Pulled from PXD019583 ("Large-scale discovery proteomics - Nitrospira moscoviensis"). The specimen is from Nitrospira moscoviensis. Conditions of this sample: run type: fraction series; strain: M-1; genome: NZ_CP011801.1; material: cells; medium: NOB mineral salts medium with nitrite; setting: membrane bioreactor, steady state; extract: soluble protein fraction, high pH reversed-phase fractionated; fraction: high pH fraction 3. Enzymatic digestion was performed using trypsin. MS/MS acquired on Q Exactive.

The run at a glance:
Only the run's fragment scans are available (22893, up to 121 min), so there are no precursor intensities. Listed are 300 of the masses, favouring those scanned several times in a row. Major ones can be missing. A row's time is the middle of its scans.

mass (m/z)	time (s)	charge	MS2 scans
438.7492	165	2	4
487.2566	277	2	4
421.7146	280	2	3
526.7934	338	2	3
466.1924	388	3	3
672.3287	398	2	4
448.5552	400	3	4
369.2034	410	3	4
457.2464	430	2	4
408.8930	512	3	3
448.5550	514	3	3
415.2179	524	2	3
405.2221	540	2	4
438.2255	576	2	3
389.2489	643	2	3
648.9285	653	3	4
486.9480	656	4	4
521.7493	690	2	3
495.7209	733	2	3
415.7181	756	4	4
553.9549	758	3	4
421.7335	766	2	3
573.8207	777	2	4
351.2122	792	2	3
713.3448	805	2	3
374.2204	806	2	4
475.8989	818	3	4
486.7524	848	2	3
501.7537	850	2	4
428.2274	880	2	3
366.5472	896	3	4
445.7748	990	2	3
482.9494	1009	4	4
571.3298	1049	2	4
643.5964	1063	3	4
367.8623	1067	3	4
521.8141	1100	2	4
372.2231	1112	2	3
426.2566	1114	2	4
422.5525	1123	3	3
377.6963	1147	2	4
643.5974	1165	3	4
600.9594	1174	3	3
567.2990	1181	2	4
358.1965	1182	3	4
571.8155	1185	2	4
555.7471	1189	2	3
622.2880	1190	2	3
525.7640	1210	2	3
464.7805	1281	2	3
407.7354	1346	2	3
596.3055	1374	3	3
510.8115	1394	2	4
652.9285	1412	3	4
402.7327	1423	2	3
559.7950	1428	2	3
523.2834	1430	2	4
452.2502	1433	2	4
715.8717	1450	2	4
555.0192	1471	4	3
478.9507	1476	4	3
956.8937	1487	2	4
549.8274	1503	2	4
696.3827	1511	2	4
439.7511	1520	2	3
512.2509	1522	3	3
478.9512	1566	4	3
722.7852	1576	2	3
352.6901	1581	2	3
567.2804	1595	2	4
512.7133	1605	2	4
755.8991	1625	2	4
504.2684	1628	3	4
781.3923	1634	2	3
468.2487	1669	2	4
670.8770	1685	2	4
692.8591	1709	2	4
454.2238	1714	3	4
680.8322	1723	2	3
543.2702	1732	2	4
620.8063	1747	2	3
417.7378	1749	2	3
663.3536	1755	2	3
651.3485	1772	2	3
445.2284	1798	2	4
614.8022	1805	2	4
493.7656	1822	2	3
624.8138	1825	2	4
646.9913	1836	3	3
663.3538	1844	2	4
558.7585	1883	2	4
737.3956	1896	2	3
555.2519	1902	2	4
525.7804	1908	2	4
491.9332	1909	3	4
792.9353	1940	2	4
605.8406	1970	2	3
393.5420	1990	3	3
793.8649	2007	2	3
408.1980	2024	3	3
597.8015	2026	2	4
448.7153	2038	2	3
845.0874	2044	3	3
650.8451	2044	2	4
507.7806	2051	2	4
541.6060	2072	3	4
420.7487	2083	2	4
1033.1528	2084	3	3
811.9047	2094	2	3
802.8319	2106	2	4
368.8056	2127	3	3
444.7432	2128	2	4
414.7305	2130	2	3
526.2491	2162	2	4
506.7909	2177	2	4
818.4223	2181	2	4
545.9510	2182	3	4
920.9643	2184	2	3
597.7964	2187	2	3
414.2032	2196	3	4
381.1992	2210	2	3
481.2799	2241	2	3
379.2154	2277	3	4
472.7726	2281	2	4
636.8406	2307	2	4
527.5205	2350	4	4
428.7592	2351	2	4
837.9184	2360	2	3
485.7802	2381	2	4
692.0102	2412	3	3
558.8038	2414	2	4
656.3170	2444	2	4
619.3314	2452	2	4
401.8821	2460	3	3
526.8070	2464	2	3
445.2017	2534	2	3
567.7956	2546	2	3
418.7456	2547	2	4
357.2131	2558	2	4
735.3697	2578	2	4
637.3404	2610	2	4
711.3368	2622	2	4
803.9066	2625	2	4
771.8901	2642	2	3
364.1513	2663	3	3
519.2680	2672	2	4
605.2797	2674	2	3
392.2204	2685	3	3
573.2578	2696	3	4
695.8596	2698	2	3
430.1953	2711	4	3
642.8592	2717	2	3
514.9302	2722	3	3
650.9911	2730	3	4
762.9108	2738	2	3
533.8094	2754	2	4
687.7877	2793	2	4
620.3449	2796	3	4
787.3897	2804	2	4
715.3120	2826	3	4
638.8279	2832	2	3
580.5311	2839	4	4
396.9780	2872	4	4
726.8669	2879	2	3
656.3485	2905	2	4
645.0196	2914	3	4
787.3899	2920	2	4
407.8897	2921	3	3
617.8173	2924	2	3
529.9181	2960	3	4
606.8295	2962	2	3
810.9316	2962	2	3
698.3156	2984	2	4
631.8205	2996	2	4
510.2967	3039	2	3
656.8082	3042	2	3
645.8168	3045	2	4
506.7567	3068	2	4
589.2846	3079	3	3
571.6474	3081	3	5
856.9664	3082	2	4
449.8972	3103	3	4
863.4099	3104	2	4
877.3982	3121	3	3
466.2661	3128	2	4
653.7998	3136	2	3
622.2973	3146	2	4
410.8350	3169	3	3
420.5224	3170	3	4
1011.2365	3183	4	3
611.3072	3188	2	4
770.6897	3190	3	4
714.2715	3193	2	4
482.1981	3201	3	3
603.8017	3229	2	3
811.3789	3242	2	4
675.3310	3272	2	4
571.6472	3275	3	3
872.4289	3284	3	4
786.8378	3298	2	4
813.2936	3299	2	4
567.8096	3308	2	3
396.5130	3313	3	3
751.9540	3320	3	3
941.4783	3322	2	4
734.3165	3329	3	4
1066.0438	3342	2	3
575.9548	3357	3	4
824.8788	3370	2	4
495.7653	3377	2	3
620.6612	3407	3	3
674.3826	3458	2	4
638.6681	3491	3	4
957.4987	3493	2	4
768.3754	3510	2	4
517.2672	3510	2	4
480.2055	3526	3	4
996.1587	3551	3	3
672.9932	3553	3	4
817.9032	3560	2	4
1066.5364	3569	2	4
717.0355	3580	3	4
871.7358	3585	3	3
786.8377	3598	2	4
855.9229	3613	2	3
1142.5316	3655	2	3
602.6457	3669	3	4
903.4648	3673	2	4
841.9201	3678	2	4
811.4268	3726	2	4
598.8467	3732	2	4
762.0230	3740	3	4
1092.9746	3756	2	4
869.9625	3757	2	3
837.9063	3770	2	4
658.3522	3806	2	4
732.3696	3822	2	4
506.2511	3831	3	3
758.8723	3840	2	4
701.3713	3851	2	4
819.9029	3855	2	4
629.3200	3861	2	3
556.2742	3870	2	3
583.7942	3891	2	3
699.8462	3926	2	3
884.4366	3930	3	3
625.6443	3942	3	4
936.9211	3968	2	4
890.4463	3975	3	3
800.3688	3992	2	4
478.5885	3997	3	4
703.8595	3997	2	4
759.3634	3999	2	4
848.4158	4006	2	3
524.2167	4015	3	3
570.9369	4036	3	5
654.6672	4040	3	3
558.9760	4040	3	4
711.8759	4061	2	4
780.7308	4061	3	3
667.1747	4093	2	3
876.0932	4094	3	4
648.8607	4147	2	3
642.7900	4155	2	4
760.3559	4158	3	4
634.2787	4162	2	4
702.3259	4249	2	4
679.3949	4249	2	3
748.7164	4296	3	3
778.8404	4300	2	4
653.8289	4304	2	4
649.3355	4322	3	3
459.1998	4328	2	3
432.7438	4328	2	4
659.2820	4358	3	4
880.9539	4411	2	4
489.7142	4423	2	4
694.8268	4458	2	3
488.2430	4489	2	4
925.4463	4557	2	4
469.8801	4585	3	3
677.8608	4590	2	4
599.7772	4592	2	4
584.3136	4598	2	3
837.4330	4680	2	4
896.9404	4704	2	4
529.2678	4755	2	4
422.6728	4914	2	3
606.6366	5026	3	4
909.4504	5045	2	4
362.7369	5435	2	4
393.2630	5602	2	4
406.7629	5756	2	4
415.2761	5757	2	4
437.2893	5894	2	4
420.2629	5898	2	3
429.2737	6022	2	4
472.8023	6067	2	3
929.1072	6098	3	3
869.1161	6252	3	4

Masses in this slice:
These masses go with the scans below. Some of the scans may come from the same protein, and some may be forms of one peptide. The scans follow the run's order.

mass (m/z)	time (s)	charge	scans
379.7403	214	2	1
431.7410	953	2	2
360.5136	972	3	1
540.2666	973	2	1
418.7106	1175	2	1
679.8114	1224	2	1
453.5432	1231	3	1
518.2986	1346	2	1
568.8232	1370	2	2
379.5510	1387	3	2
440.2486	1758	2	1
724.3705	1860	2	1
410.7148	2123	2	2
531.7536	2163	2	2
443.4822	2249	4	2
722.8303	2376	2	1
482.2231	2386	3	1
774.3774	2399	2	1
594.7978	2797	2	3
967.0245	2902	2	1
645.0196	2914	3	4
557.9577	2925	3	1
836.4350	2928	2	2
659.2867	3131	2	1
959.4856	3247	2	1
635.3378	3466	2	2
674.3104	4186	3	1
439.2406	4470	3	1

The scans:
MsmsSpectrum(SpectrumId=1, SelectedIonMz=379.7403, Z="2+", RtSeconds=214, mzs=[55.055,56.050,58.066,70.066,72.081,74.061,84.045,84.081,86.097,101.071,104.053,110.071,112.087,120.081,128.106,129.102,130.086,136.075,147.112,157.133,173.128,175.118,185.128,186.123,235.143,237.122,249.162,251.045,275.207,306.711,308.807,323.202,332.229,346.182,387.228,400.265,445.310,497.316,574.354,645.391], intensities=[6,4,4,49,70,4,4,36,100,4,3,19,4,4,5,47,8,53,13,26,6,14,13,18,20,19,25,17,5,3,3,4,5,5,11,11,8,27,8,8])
Ranking:
* LAELGKK | 99%
Protein: Putative dihem cytochrome c (NITMOv2_0741, A0A0K2G990)
Ion assignments: 84.045 -> imm E-H2O, 84.081 -> imm K-NH3, 86.097 -> imm L/I, 129.102 -> y1-H2O+, 130.086 -> y1-NH3+, 147.112 -> y1+, 157.133 -> a2+, 185.128 -> b2+, 275.207 -> y2+, 323.202 -> y6++, 332.229 -> y3+, 445.310 -> y4+, 574.354 -> y5+, 645.391 -> y6+

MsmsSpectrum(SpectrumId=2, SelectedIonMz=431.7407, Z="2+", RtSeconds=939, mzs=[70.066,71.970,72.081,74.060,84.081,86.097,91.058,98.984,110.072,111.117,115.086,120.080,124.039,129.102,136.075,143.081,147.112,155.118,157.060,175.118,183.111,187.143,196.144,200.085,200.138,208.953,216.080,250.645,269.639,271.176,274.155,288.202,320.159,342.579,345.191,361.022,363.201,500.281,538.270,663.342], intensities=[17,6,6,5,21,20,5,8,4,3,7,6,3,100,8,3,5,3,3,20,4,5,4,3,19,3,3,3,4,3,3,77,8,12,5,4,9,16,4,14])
Ranking:
* AKYPDIR | 95%
Protein: Putative RNA polymerase-binding protein DksA (NITMOv2_0208, A0A0K2G7Q6)
Ion assignments: 70.066 -> imm P, 84.081 -> imm K-NH3, 86.097 -> imm L/I, 136.075 -> imm Y, 175.118 -> y1+, 183.111 -> b2-NH3+, 200.138 -> b2+, 250.645 -> y4++, 271.176 -> y2-NH3+, 288.202 -> y2+, 345.191 -> b3-H2O+, 363.201 -> b3+, 500.281 -> y4+, 663.342 -> y5+

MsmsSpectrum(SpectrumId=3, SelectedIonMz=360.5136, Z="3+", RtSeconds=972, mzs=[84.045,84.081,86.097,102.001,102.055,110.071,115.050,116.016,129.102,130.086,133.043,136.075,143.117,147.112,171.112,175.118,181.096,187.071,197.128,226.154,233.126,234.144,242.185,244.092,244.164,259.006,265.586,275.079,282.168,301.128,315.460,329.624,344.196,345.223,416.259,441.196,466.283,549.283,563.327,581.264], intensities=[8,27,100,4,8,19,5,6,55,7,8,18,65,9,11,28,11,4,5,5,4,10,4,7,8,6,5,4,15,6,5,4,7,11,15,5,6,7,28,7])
Ranking:
* C[+57.0215]GGEIPYKR | 99%
Protein: Putative RNA polymerase-binding protein DksA (NITMOv2_0208, A0A0K2G7Q6)
Ion assignments: 84.045 -> imm E-H2O, 84.081 -> imm K-NH3, 86.097 -> imm L/I, 102.055 -> imm E, 133.043 -> a1+, 136.075 -> imm Y, 175.118 -> y1+, 244.092 -> int(GGE), 275.079 -> b3+, 282.168 -> y4++, 563.327 -> y4+

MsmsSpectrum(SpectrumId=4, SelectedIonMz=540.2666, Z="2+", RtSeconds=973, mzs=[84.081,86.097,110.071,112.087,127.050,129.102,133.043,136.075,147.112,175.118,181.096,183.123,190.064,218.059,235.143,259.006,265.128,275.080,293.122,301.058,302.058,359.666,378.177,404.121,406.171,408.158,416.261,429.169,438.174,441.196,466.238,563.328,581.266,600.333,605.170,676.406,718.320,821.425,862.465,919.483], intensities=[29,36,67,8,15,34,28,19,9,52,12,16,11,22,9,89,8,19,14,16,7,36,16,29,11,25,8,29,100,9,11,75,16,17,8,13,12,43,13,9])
The same neutral mass as scan 3, at another charge and at about the same time. Shared peaks include scan 3's b3+, y1+ and y4+.
Ranking:
* C[+57.0215]GGEIPYKR | 99%
Protein: Putative RNA polymerase-binding protein DksA (NITMOv2_0208, A0A0K2G7Q6)
Ion assignments: 84.081 -> imm K-NH3, 86.097 -> imm L/I, 112.087 -> imm R-NH3, 133.043 -> a1+, 136.075 -> imm Y, 175.118 -> y1+, 190.064 -> a2+, 218.059 -> b2+, 275.080 -> b3+, 404.121 -> b4+, 563.328 -> y4+, 676.406 -> y5+, 862.465 -> y7+, 919.483 -> y8+

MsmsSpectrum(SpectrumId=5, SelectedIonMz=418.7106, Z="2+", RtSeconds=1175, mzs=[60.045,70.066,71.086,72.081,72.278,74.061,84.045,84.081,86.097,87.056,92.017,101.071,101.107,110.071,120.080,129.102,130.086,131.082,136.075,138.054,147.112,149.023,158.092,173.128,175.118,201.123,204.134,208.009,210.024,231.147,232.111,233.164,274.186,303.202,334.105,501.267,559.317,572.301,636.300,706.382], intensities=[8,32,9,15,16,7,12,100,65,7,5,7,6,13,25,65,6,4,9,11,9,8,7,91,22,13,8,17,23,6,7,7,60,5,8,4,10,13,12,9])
Ranking:
* SLADM[+15.9949]VGK | 99%
Protein: 6-phosphogluconate dehydrogenase (Decarboxylating) (gnd, A0A0K2GAZ1)
Ion assignments: 60.045 -> a1+, 72.081 -> imm V, 84.081 -> imm K-NH3, 86.097 -> imm L/I, 101.107 -> imm K, 129.102 -> y1-H2O+, 130.086 -> y1-NH3+, 147.112 -> y1+, 173.128 -> a2+, 201.123 -> b2+, 204.134 -> y2+, 303.202 -> y3+, 334.105 -> int(ADM[+15.9949]), 501.267 -> y5-CH4SO+, 572.301 -> y6-CH4SO+, 636.300 -> y6+

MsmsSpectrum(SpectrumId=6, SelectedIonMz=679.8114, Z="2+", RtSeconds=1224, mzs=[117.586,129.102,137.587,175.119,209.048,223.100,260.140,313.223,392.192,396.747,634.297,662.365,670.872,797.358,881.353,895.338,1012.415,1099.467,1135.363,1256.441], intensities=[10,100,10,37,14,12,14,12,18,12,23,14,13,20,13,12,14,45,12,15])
Ranking:
* MKSNTYGIC[+57.0215]ER | 90%
Protein: Putative RNA polymerase-binding protein DksA (NITMOv2_0208, A0A0K2G7Q6)
Ion assignments: 175.119 -> y1+, 260.140 -> b2+, 634.297 -> y5+, 797.358 -> y6+, 1099.467 -> y9+

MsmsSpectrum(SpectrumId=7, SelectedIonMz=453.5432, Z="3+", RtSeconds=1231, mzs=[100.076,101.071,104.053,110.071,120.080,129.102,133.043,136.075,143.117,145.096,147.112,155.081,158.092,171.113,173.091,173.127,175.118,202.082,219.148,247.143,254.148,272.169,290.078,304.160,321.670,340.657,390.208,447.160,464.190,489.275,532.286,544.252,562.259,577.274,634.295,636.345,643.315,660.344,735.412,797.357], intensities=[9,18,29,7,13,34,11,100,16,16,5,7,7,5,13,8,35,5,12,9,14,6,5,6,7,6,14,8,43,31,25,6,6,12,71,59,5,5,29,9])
The same neutral mass as scan 6, at another charge and at about the same time. The peaks in common include that scan's y1+, y5+ and y6+.
Ranking:
* MKSNTYGIC[+57.0215]ER | 99%
Protein: Putative RNA polymerase-binding protein DksA (NITMOv2_0208, A0A0K2G7Q6)
Ion assignments: 104.053 -> imm M, 133.043 -> imm C(cam), 136.075 -> imm Y, 143.117 -> int(GI-CO), 158.092 -> y1-NH3+, 171.113 -> int(GI), 175.118 -> y1+, 202.082 -> int(SN), 290.078 -> int(C[+57.0215]E), 304.160 -> y2+, 447.160 -> y3-NH3+, 464.190 -> y3+, 544.252 -> b5-H2O+, 562.259 -> b5+, 577.274 -> y4+, 634.295 -> y5+, 797.357 -> y6+
Probably co-isolated: ATVFVQSR (2+, m/z 454.25): 173.091 -> b2+, 390.208 -> y3+, 489.275 -> y4+, 636.345 -> y5+, 735.412 -> y6+

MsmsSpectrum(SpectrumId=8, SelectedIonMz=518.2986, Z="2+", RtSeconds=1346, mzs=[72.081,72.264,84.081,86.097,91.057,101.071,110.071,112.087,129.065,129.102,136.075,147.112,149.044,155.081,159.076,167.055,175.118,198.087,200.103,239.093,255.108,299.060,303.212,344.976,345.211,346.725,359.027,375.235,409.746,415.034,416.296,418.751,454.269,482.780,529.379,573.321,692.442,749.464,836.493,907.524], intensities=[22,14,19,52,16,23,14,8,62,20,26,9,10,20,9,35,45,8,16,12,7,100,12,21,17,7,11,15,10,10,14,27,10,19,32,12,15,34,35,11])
Ranking:
* AGASGYLLKR | 99%
Protein: Response regulator, LuxR family (NITMOv2_4038, A0A0K2GIJ7)
Ion assignments: 84.081 -> imm K-NH3, 86.097 -> imm L/I, 101.071 -> a2+, 112.087 -> imm R-NH3, 129.065 -> b2+, 136.075 -> imm Y, 159.076 -> int(AS), 175.118 -> y1+, 200.103 -> b3+, 303.212 -> y2+, 346.725 -> y5++, 375.235 -> y6++, 409.746 -> y7-H2O++, 416.296 -> y3+, 418.751 -> y7++, 454.269 -> y8++, 482.780 -> y9++, 529.379 -> y4+, 692.442 -> y5+, 749.464 -> y6+, 836.493 -> y7+, 907.524 -> y8+

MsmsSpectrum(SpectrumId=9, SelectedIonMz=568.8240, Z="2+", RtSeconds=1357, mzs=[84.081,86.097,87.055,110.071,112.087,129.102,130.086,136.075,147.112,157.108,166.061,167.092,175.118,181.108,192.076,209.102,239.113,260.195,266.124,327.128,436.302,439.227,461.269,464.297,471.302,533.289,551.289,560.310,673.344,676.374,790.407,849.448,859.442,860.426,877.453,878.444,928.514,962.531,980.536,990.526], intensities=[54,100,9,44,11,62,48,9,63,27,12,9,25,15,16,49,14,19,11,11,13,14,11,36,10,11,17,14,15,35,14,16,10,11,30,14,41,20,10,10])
Ranking:
* RPPIPDNSLK | 99%
Protein: Methylene-tetrahydrofolate reductase C-terminal-like domain-containing protein (NITMOv2_0677, A0A0K2G830)
Ion assignments: 84.081 -> imm K-NH3, 86.097 -> imm L/I, 87.055 -> imm N, 112.087 -> imm R-NH3, 129.102 -> y1-H2O+, 130.086 -> y1-NH3+, 147.112 -> y1+, 260.195 -> y2+, 327.128 -> int(PDN), 436.302 -> a4+, 439.227 -> b8++, 461.269 -> y4+, 464.297 -> b4+, 560.310 -> precursor-NH3++, 673.344 -> y6+, 676.374 -> b6+, 790.407 -> b7+, 849.448 -> a8+, 859.442 -> b8-H2O+, 860.426 -> b8-NH3+, 877.453 -> b8+, 962.531 -> y9-H2O+, 980.536 -> y9+, 990.526 -> b9+

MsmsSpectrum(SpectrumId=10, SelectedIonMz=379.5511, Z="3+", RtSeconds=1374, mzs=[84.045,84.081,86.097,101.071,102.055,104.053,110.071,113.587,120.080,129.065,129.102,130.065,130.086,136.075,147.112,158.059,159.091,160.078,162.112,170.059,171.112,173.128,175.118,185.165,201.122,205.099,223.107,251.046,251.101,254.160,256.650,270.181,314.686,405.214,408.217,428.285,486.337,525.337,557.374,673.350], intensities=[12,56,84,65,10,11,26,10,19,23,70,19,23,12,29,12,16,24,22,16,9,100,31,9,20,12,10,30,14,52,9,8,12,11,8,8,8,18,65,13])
Ranking:
* RPPIPDNSLK | 90%
Protein: Methylene-tetrahydrofolate reductase C-terminal-like domain-containing protein (NITMOv2_0677, A0A0K2G830)
Ion assignments: 84.081 -> imm K-NH3, 86.097 -> imm L/I, 129.102 -> y1-H2O+, 130.086 -> y1-NH3+, 147.112 -> y1+, 254.160 -> b2+, 673.350 -> y6+

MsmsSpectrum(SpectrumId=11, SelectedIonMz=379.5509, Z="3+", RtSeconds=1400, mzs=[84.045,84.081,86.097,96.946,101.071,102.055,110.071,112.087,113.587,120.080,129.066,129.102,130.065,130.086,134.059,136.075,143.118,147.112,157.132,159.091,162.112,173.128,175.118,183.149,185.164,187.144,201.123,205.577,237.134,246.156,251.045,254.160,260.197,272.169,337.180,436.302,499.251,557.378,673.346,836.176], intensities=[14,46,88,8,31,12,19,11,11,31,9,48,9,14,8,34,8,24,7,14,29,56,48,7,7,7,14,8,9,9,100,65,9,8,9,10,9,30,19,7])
Same precursor as scan 10 and at about the same time. Recurring here: that scan's b2+, y1+ and y6+.
Ranking:
* RPPIPDNSLK | 90%
Protein: Methylene-tetrahydrofolate reductase C-terminal-like domain-containing protein (NITMOv2_0677, A0A0K2G830)
Ion assignments: 84.081 -> imm K-NH3, 86.097 -> imm L/I, 112.087 -> imm R-NH3, 129.102 -> y1-H2O+, 130.086 -> y1-NH3+, 147.112 -> y1+, 237.134 -> b2-NH3+, 254.160 -> b2+, 260.197 -> y2+, 337.180 -> y6++, 673.346 -> y6+

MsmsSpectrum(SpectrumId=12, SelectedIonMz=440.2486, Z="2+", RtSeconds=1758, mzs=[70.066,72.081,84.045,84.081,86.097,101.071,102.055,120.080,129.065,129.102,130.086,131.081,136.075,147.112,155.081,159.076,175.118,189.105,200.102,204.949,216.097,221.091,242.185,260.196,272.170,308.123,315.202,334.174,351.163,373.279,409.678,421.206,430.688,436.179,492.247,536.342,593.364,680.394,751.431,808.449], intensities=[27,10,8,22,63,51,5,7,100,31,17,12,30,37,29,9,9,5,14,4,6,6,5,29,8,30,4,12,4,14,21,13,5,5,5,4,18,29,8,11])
Compared with scan 8, this peptide measures about 156.10 Da lighter. The peaks in common include that scan's b2+ and b3+. Moved by the same mass: scan 8's y2+ to 147.112 (y1+ here), y3+ to 260.196 (y2+ here), y4+ to 373.279 (y3+ here), y5+ to 536.342 (y4+ here), y6+ to 593.364 (y5+ here).
Ranking:
* AGASGYLLK | 99%
Protein: Response regulator, LuxR family (NITMOv2_4038, A0A0K2GIJ7)
Ion assignments: 84.081 -> imm K-NH3, 86.097 -> imm L/I, 101.071 -> a2+, 129.065 -> b2+, 129.102 -> y1-H2O+, 130.086 -> y1-NH3+, 131.081 -> int(AS-CO), 136.075 -> imm Y, 147.112 -> y1+, 159.076 -> int(AS), 200.102 -> b3+, 216.097 -> int(GAS), 221.091 -> int(GY), 242.185 -> y2-H2O+, 260.196 -> y2+, 308.123 -> int(SGY), 334.174 -> int(GYL), 373.279 -> y3+, 421.206 -> int(SGYL), 536.342 -> y4+, 593.364 -> y5+, 680.394 -> y6+, 751.431 -> y7+, 808.449 -> y8+

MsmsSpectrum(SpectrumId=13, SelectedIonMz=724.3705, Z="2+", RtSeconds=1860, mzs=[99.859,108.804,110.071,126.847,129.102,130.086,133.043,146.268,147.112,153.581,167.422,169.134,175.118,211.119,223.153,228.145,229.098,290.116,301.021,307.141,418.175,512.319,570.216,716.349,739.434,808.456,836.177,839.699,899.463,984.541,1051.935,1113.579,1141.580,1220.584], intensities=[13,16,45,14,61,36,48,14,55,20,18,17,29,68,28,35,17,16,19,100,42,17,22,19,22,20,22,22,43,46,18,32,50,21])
Ranking:
* ARPVTTLC[+57.0215]IEC[+57.0215]K | 90%
Protein: Putative RNA polymerase-binding protein DksA (NITMOv2_0208, A0A0K2G7Q6)
Ion assignments: 129.102 -> y1-H2O+, 130.086 -> y1-NH3+, 133.043 -> imm C(cam), 147.112 -> y1+, 211.119 -> b2-NH3+, 228.145 -> b2+, 290.116 -> y2-NH3+, 307.141 -> y2+, 418.175 -> y3-H2O+, 739.434 -> b7+, 899.463 -> b8+, 1141.580 -> b10+, 1220.584 -> y10+

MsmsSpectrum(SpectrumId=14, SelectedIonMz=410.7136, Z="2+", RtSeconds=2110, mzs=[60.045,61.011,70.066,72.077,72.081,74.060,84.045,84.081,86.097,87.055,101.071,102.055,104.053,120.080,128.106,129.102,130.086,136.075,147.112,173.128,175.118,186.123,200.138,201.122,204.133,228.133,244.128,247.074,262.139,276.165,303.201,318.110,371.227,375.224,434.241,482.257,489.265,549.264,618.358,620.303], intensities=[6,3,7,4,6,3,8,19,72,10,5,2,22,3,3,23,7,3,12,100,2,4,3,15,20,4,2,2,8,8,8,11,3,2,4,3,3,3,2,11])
Compared with scan 5, the neutral mass is about 15.99 Da lighter. Recurring here: that scan's b2+, y1+, y2+ and y3+. Shifted by that mass: that scan's y6+ to 620.303.
Ranking:
* SLADMVGK | 99%
Protein: 6-phosphogluconate dehydrogenase (Decarboxylating) (gnd, A0A0K2GAZ1)
Ion assignments: 60.045 -> a1+, 72.081 -> imm V, 84.081 -> imm K-NH3, 86.097 -> imm L/I, 104.053 -> imm M, 129.102 -> y1-H2O+, 130.086 -> y1-NH3+, 147.112 -> y1+, 173.128 -> a2+, 186.123 -> y2-H2O+, 201.122 -> b2+, 204.133 -> y2+, 247.074 -> int(DM), 303.201 -> y3+, 318.110 -> int(ADM), 434.241 -> y4+, 549.264 -> y5+, 620.303 -> y6+

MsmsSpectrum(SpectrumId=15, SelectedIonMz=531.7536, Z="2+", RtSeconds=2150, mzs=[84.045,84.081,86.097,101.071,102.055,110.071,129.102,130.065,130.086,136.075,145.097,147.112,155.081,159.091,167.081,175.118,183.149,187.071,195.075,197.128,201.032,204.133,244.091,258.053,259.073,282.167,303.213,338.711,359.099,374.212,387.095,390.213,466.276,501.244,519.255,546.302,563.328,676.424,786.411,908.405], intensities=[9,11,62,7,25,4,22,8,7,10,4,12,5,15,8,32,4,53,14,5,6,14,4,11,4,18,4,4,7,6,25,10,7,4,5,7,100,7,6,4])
Against scan 4, this peptide measures about 17.03 Da lighter. The peaks in common include scan 4's y1+ and y4+. Moved by the same mass: scan 4's b2+ to 201.032, b3+ to 258.053, b4+ to 387.095.
Ranking:
* C[+39.9949]GGEIPYKR | 75%
* something else | 25%
Protein: Putative RNA polymerase-binding protein DksA (NITMOv2_0208, A0A0K2G7Q6), if the peptide is right
Ion assignments: 84.045 -> imm E-H2O, 84.081 -> imm K-NH3, 86.097 -> imm L/I, 102.055 -> imm E, 136.075 -> imm Y, 175.118 -> y1+, 187.071 -> int(GE), 201.032 -> b2+, 244.091 -> int(GGE), 258.053 -> b3+, 282.167 -> y4++, 303.213 -> y2+, 338.711 -> y5++, 359.099 -> a4+, 387.095 -> b4+, 466.276 -> y3+, 546.302 -> y4-NH3+, 563.328 -> y4+

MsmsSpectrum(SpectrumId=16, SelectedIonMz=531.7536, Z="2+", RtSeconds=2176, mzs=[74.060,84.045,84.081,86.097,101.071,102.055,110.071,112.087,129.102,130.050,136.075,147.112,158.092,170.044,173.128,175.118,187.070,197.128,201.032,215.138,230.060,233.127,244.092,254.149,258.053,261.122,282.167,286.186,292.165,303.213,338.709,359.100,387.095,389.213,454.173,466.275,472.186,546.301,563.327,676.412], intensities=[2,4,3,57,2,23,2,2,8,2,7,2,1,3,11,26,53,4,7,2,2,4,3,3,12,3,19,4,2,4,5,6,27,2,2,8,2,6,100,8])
Relative to scan 4, the neutral mass is about 17.03 Da lighter. Shared peaks include scan 4's y1+, y4+ and y5+. Shifted by that mass: scan 4's b2+ to 201.032, b3+ to 258.053, b4+ to 387.095.
Ranking:
* C[+39.9949]GGEIPYKR | 75%
* something else | 25%
Protein: Putative RNA polymerase-binding protein DksA (NITMOv2_0208, A0A0K2G7Q6), if the peptide is right
Ion assignments: 84.045 -> imm E-H2O, 84.081 -> imm K-NH3, 86.097 -> imm L/I, 102.055 -> imm E, 112.087 -> imm R-NH3, 136.075 -> imm Y, 158.092 -> y1-NH3+, 175.118 -> y1+, 187.070 -> int(GE), 201.032 -> b2+, 230.060 -> a3+, 233.127 -> int(PY-CO), 244.092 -> int(GGE), 258.053 -> b3+, 261.122 -> int(PY), 282.167 -> y4++, 286.186 -> y2-NH3+, 292.165 -> int(YK), 303.213 -> y2+, 338.709 -> y5++, 359.100 -> a4+, 387.095 -> b4+, 389.213 -> int(PYK), 466.275 -> y3+, 546.301 -> y4-NH3+, 563.327 -> y4+, 676.412 -> y5+

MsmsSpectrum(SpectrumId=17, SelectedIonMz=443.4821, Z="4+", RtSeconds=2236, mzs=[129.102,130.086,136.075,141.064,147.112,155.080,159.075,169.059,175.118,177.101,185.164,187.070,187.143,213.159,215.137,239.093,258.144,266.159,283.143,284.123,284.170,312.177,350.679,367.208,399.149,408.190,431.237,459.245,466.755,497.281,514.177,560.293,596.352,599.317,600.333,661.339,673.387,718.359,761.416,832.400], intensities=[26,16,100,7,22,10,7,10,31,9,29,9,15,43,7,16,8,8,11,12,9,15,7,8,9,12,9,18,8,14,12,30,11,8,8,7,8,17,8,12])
Ranking:
* VLIPGEDDAGAHVGGVHK | 90%
Protein: Methylene-tetrahydrofolate reductase C-terminal-like domain-containing protein (NITMOv2_0677, A0A0K2G830)
Ion assignments: 129.102 -> y1-H2O+, 130.086 -> y1-NH3+, 147.112 -> y1+, 185.164 -> a2+, 213.159 -> b2+, 266.159 -> y2-H2O+, 284.123 -> int(PGE), 284.170 -> y2+, 367.208 -> y7++, 399.149 -> int(PGED), 431.237 -> y9++, 466.755 -> y10++, 497.281 -> y5+, 514.177 -> int(PGEDD), 596.352 -> y6+

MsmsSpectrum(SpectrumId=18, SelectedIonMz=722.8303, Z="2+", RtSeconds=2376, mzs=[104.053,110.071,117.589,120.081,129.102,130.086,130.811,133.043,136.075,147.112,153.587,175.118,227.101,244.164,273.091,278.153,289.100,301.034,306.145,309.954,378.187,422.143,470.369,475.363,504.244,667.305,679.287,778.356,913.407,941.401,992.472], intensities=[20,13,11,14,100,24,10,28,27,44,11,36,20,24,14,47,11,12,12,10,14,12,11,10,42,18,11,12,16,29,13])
Ranking:
* KGGFC[+57.0215]EVYPEMK | 90%
Protein: Methylene-tetrahydrofolate reductase C-terminal-like domain-containing protein (NITMOv2_0677, A0A0K2G830)
Ion assignments: 104.053 -> imm M, 120.081 -> imm F, 129.102 -> y1-H2O+, 130.086 -> y1-NH3+, 133.043 -> imm C(cam), 136.075 -> imm Y, 147.112 -> y1+, 227.101 -> int(PE), 278.153 -> y2+, 504.244 -> y4+, 667.305 -> y5+, 679.287 -> b6+, 778.356 -> b7+, 941.401 -> b8+

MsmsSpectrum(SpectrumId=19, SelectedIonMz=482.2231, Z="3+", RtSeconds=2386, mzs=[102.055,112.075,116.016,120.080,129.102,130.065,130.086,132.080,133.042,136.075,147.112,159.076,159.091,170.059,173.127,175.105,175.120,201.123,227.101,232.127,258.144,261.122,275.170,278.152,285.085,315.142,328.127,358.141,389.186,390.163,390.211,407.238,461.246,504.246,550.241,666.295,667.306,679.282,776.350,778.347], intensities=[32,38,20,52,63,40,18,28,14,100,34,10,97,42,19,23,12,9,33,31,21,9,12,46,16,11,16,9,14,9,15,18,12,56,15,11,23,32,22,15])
The same neutral mass as scan 18, at another charge and at about the same time. Recurring here: that scan's b6+, b7+, y1+, y2+, y4+ and y5+.
Ranking:
* KGGFC[+57.0215]EVYPEMK | 99%
Protein: Methylene-tetrahydrofolate reductase C-terminal-like domain-containing protein (NITMOv2_0677, A0A0K2G830)
Ion assignments: 102.055 -> imm E, 120.080 -> imm F, 129.102 -> y1-H2O+, 130.086 -> y1-NH3+, 133.042 -> imm C(cam), 136.075 -> imm Y, 147.112 -> y1+, 261.122 -> y2-NH3+, 278.152 -> y2+, 358.141 -> int(PEM), 389.186 -> y3-H2O+, 390.163 -> y3-NH3+, 390.211 -> b4+, 504.246 -> y4+, 550.241 -> b5+, 667.306 -> y5+, 679.282 -> b6+, 778.347 -> b7+

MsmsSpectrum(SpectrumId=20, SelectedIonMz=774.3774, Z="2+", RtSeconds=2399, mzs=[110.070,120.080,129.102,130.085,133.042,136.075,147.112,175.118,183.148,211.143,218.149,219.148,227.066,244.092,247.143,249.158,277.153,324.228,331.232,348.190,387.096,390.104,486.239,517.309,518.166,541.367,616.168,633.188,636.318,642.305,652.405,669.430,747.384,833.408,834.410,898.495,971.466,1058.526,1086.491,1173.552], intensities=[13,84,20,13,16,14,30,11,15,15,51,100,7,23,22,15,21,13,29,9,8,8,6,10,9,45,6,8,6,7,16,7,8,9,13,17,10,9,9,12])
Ranking:
* FVQDC[+57.0215]GGDQPIIAK | 99%
Protein: Pyruvate kinase (pyk, A0A0K2GJ54)
Ion assignments: 120.080 -> imm F, 129.102 -> y1-H2O+, 130.085 -> y1-NH3+, 133.042 -> imm C(cam), 147.112 -> y1+, 183.148 -> int(PI-CO), 211.143 -> int(PI), 218.149 -> y2+, 219.148 -> a2+, 244.092 -> int(QD), 247.143 -> b2+, 324.228 -> int(PII), 331.232 -> y3+, 390.104 -> int(DC[+57.0215]GG), 541.367 -> y5+, 642.305 -> y12-H2O++, 652.405 -> y6-NH3+, 669.430 -> y6+, 898.495 -> y9+, 1058.526 -> y10+, 1173.552 -> y11+

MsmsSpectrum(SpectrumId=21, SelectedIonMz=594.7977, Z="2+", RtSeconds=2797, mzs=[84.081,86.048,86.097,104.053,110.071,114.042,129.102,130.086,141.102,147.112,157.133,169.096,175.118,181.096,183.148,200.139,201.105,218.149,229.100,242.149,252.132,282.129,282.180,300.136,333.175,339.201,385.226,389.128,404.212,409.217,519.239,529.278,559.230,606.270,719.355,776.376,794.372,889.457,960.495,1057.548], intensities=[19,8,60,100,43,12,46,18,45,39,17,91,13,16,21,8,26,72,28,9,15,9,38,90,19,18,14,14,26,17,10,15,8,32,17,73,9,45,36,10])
Ranking:
* MPALGLSDADAK | 99%
Protein: Putative dihem cytochrome c (NITMOv2_0741, A0A0K2G990)
Ion assignments: 84.081 -> imm K-NH3, 86.097 -> imm L/I, 104.053 -> imm M, 129.102 -> y1-H2O+, 130.086 -> y1-NH3+, 141.102 -> int(PA-CO), 147.112 -> y1+, 169.096 -> int(PA), 200.139 -> y2-H2O+, 201.105 -> a2+, 218.149 -> y2+, 229.100 -> b2+, 242.149 -> int(ALG), 282.129 -> b3-H2O+, 282.180 -> int(PAL), 300.136 -> b3+, 333.175 -> y3+, 339.201 -> int(PALG), 389.128 -> int(SDAD), 404.212 -> y4+, 519.239 -> y5+, 529.278 -> y11++, 606.270 -> y6+, 719.355 -> y7+, 776.376 -> y8+, 889.457 -> y9+, 960.495 -> y10+, 1057.548 -> y11+

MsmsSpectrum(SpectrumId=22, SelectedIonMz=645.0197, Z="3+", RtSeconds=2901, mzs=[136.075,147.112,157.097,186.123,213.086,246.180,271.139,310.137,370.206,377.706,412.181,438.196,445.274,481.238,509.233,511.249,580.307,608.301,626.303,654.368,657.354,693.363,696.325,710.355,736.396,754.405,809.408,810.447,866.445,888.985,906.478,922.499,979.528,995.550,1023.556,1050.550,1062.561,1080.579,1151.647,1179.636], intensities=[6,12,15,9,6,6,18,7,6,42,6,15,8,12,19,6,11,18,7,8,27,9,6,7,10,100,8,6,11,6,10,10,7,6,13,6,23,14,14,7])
Ranking:
* GVNVQRPDLTVPPDQAVK | 99%
Protein: Putative dihem cytochrome c (NITMOv2_0741, A0A0K2G990)
Ion assignments: 147.112 -> y1+, 157.097 -> b2+, 213.086 -> int(PD), 246.180 -> y2+, 271.139 -> b3+, 310.137 -> int(PPD), 370.206 -> b4+, 377.706 -> y7++, 412.181 -> int(PDQA), 438.196 -> int(PPDQ), 445.274 -> y4+, 481.238 -> b5-NH3+, 509.233 -> int(PPDQA), 511.249 -> int(PDQAV), 608.301 -> int(PPDQAV), 654.368 -> b6+, 657.354 -> y6+, 736.396 -> y7-H2O+, 754.405 -> y7+, 866.445 -> b8+, 888.985 -> y16++, 979.528 -> b9+, 1062.561 -> b10-H2O+, 1080.579 -> b10+, 1151.647 -> a11+, 1179.636 -> b11+

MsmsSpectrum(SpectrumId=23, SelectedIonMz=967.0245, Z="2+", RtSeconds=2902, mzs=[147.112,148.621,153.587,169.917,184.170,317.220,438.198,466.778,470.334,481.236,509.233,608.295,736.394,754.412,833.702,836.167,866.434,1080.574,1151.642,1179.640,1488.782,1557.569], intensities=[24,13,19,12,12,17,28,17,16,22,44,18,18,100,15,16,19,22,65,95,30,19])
Same neutral mass as scan 22, in a different charge state and at about the same time. The peaks in common include that scan's b8+, b10+, b11+, y1+ and y7+.
Ranking:
* GVNVQRPDLTVPPDQAVK | 90%
Protein: Putative dihem cytochrome c (NITMOv2_0741, A0A0K2G990)
Ion assignments: 147.112 -> y1+, 317.220 -> y3+, 438.198 -> int(PPDQ), 481.236 -> b5-NH3+, 509.233 -> int(PPDQA), 736.394 -> y7-H2O+, 754.412 -> y7+, 866.434 -> b8+, 1080.574 -> b10+, 1151.642 -> a11+, 1179.640 -> b11+, 1488.782 -> b14+

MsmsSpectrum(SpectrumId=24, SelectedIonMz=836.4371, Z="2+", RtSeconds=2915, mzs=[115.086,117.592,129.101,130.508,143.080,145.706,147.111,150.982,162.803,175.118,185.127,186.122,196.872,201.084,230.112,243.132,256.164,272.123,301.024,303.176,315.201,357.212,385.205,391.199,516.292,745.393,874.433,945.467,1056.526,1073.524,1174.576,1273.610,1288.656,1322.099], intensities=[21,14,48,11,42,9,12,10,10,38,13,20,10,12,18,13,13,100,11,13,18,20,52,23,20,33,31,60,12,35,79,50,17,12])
Ranking:
* AAELITQAETQGGVGAR | 99%
Protein: 6-phosphogluconate dehydrogenase (Decarboxylating) (gnd, A0A0K2GAZ1)
Ion assignments: 115.086 -> a2+, 143.080 -> b2+, 175.118 -> y1+, 201.084 -> int(AE), 230.112 -> int(TQ), 243.132 -> int(EL), 272.123 -> b3+, 303.176 -> y3+, 357.212 -> a4+, 385.205 -> b4+, 516.292 -> y6+, 745.393 -> y8+, 874.433 -> y9+, 945.467 -> y10+, 1073.524 -> y11+, 1174.576 -> y12+

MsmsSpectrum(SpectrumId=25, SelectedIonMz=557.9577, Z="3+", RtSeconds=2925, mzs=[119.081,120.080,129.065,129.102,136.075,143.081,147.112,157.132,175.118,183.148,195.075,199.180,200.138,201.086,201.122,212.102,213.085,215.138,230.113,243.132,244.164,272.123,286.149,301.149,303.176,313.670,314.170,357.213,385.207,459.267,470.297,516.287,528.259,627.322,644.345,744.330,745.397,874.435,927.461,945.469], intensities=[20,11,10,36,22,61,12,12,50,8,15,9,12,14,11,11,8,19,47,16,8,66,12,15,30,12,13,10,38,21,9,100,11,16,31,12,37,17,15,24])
The same neutral mass as scan 24, at another charge and at about the same time. The peaks in common include scan 24's b3+, b4+, y1+, y3+, y6+, y8+, y9+ and y10+.
Ranking:
* AAELITQAETQGGVGAR | 99%
Protein: 6-phosphogluconate dehydrogenase (Decarboxylating) (gnd, A0A0K2GAZ1)
Ion assignments: 129.065 -> int(GA), 143.081 -> b2+, 175.118 -> y1+, 201.086 -> int(AE), 212.102 -> int(TQ-H2O), 215.138 -> int(IT), 230.113 -> int(TQ), 243.132 -> int(EL), 272.123 -> b3+, 286.149 -> y3-NH3+, 301.149 -> int(TQA), 303.176 -> y3+, 314.170 -> int(AEL), 357.213 -> a4+, 385.207 -> b4+, 459.267 -> y5+, 516.287 -> y6+, 528.259 -> y11-H2O++, 627.322 -> y7-NH3+, 644.345 -> y7+, 745.397 -> y8+, 874.435 -> y9+, 945.469 -> y10+

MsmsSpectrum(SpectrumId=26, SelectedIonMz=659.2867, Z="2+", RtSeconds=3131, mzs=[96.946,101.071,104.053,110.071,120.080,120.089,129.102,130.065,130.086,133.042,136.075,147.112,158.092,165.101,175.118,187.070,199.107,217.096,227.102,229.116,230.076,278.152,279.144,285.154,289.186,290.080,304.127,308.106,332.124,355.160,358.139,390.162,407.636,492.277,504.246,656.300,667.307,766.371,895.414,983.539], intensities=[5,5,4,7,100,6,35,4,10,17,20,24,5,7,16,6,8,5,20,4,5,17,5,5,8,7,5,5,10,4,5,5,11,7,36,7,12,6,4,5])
Ranking:
* GGFC[+57.0215]EVYPEMK as its M+1 isotope | 99%
Protein: Methylene-tetrahydrofolate reductase C-terminal-like domain-containing protein (NITMOv2_0677, A0A0K2G830)
Ion assignments: 104.053 -> imm M, 120.080 -> imm F, 129.102 -> y1-H2O+, 130.086 -> y1-NH3+, 133.042 -> imm C(cam), 136.075 -> imm Y, 147.112 -> y1+, 199.107 -> int(PE-CO), 227.102 -> int(PE), 229.116 -> int(EV), 278.152 -> y2+, 290.080 -> int(C[+57.0215]E), 308.106 -> int(FC[+57.0215]), 358.139 -> int(PEM), 390.162 -> y3-NH3+, 504.246 -> y4+, 667.307 -> y5+, 766.371 -> y6+, 895.414 -> y7+

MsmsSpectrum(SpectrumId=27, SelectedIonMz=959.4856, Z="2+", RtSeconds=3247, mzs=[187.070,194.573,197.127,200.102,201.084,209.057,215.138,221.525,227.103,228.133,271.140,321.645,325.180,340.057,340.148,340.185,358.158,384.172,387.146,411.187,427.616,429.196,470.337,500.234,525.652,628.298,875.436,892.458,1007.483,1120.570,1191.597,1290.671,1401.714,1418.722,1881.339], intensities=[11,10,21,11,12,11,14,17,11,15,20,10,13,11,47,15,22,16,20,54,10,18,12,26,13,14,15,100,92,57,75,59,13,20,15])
Ranking:
* ELDAAQVALN[+0.9840]NFSSRPGK | 90%
Protein: Putative dihem cytochrome c (NITMOv2_0741, A0A0K2G990)
Ion assignments: 187.070 -> int(DA), 200.102 -> int(AQ), 215.138 -> a2+, 228.133 -> int(QV), 271.140 -> int(AAQ), 340.148 -> b3-H2O+, 358.158 -> b3+, 411.187 -> b4-H2O+, 429.196 -> b4+, 500.234 -> b5+, 628.298 -> b6+, 875.436 -> y8-NH3+, 892.458 -> y8+, 1007.483 -> y9+, 1120.570 -> y10+, 1191.597 -> y11+, 1290.671 -> y12+, 1401.714 -> y13-NH3+, 1418.722 -> y13+

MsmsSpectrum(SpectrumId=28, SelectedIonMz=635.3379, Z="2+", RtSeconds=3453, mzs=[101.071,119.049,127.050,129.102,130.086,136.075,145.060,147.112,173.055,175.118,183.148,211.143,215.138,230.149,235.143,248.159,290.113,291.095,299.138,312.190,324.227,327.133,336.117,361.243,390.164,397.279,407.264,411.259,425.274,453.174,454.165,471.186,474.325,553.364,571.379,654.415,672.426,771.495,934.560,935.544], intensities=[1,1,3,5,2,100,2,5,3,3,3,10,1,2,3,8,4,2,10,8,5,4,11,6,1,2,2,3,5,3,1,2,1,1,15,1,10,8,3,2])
Ranking:
* GDYYVTPLITK | 99%
Protein: Response regulator, LuxR family (NITMOv2_4038, A0A0K2GIJ7)
Ion assignments: 129.102 -> y1-H2O+, 130.086 -> y1-NH3+, 136.075 -> imm Y, 145.060 -> a2+, 147.112 -> y1+, 173.055 -> b2+, 183.148 -> int(PL-CO), 211.143 -> int(PL), 215.138 -> int(IT), 230.149 -> y2-H2O+, 248.159 -> y2+, 299.138 -> int(YY-CO), 312.190 -> int(TPL), 324.227 -> int(PLI), 327.133 -> int(YY), 336.117 -> b3+, 361.243 -> y3+, 411.259 -> int(VTPL), 425.274 -> int(TPLI), 474.325 -> y4+, 553.364 -> y5-H2O+, 571.379 -> y5+, 654.415 -> y6-H2O+, 672.426 -> y6+, 771.495 -> y7+, 934.560 -> y8+

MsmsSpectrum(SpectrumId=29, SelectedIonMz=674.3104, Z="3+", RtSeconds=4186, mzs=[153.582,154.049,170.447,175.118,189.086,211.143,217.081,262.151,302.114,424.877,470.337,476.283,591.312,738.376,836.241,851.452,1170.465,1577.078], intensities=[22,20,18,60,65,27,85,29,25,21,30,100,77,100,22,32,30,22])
Ranking:
* SEMSTFKDEDIFN[+0.9840]TISR | 90%
Protein: Putative dihem cytochrome c (NITMOv2_0741, A0A0K2G990)
Ion assignments: 175.118 -> y1+, 189.086 -> a2+, 217.081 -> b2+, 262.151 -> y2+, 476.283 -> y4+, 591.312 -> y5+, 738.376 -> y6+, 851.452 -> y7+, 1170.465 -> b10+

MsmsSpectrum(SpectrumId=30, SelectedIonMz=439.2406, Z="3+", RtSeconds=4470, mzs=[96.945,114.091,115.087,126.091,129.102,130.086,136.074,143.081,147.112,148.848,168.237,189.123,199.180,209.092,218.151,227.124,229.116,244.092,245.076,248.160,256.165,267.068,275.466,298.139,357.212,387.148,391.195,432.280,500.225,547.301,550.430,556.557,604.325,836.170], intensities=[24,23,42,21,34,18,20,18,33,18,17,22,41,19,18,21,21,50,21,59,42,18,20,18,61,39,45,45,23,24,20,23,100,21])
Ranking:
* AAILDEVGDALTK | 99%
Protein: Putative RNA polymerase-binding protein DksA (NITMOv2_0208, A0A0K2G7Q6)
Ion assignments: 115.087 -> a2+, 129.102 -> y1-H2O+, 130.086 -> y1-NH3+, 143.081 -> b2+, 147.112 -> y1+, 244.092 -> int(GDA), 248.160 -> y2+, 256.165 -> b3+, 432.280 -> y4+, 547.301 -> y5+, 604.325 -> y6+

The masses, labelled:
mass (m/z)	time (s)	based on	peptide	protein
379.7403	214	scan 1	LAELGKK	Putative dihem cytochrome c (A0A0K2G990)
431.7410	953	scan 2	AKYPDIR	Putative RNA polymerase-binding protein DksA (A0A0K2G7Q6)
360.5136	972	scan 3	C[+57.0215]GGEIPYKR	Putative RNA polymerase-binding protein DksA (A0A0K2G7Q6)
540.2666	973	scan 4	C[+57.0215]GGEIPYKR	Putative RNA polymerase-binding protein DksA (A0A0K2G7Q6)
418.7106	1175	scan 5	SLADM[+15.9949]VGK	gnd
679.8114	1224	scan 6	MKSNTYGIC[+57.0215]ER	Putative RNA polymerase-binding protein DksA (A0A0K2G7Q6)
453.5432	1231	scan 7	MKSNTYGIC[+57.0215]ER	Putative RNA polymerase-binding protein DksA (A0A0K2G7Q6)
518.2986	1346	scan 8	AGASGYLLKR	Response regulator, LuxR family (A0A0K2GIJ7)
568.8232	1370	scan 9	RPPIPDNSLK	Methylene-tetrahydrofolate reductase C-terminal-like domain-containing protein (A0A0K2G830)
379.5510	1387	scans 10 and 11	RPPIPDNSLK	Methylene-tetrahydrofolate reductase C-terminal-like domain-containing protein (A0A0K2G830)
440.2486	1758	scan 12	AGASGYLLK	Response regulator, LuxR family (A0A0K2GIJ7)
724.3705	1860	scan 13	ARPVTTLC[+57.0215]IEC[+57.0215]K	Putative RNA polymerase-binding protein DksA (A0A0K2G7Q6)
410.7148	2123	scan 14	SLADMVGK	gnd
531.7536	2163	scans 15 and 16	C[+39.9949]GGEIPYKR (uncertain)	Putative RNA polymerase-binding protein DksA (A0A0K2G7Q6), if the peptide is right
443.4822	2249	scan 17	VLIPGEDDAGAHVGGVHK	Methylene-tetrahydrofolate reductase C-terminal-like domain-containing protein (A0A0K2G830)
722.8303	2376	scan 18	KGGFC[+57.0215]EVYPEMK	Methylene-tetrahydrofolate reductase C-terminal-like domain-containing protein (A0A0K2G830)
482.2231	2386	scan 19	KGGFC[+57.0215]EVYPEMK	Methylene-tetrahydrofolate reductase C-terminal-like domain-containing protein (A0A0K2G830)
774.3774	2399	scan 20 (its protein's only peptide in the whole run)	FVQDC[+57.0215]GGDQPIIAK	pyk (rests on one peptide)
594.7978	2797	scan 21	MPALGLSDADAK	Putative dihem cytochrome c (A0A0K2G990)
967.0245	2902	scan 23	GVNVQRPDLTVPPDQAVK	Putative dihem cytochrome c (A0A0K2G990)
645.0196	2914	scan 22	GVNVQRPDLTVPPDQAVK	Putative dihem cytochrome c (A0A0K2G990)
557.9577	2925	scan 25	AAELITQAETQGGVGAR	gnd
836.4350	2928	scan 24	AAELITQAETQGGVGAR	gnd
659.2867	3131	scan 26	GGFC[+57.0215]EVYPEMK as its M+1 isotope	Methylene-tetrahydrofolate reductase C-terminal-like domain-containing protein (A0A0K2G830)
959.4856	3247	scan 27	ELDAAQVALN[+0.9840]NFSSRPGK	Putative dihem cytochrome c (A0A0K2G990)
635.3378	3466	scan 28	GDYYVTPLITK	Response regulator, LuxR family (A0A0K2GIJ7)
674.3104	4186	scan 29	SEMSTFKDEDIFN[+0.9840]TISR	Putative dihem cytochrome c (A0A0K2G990)
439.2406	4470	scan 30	AAILDEVGDALTK	Putative RNA polymerase-binding protein DksA (A0A0K2G7Q6)

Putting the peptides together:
- Scans 1, 21, 22, 23, 27 and 29: 5 peptides of Putative dihem cytochrome c (NITMOv2_0741, A0A0K2G990). These scans cover residues 73-89, 203-245 and 298-309 of its 333 residues.
- Scans 2, 3, 4, 6, 7, 13 and 30: 5 peptides of Putative RNA polymerase-binding protein DksA (NITMOv2_0208, A0A0K2G7Q6). These scans cover residues 36-42, 50-62, 106-125 and 128-139 of its 150 residues. Scans 15 and 16 may belong here too.
- Scans 5, 14, 24 and 25: 2 peptides of 6-phosphogluconate dehydrogenase (Decarboxylating) (gnd, A0A0K2GAZ1). These scans cover residues 32-56 of its 297 residues.
- Scans 8, 12 and 28: 3 peptides of Response regulator, LuxR family (NITMOv2_4038, A0A0K2GIJ7). These scans cover residues 96-105 and 121-131 of its 214 residues.
- Scans 9, 10, 11, 17, 18, 19 and 26: 4 peptides of Methylene-tetrahydrofolate reductase C-terminal-like domain-containing protein (NITMOv2_0677, A0A0K2G830). These scans cover residues 18-45 and 62-73 of its 95 residues.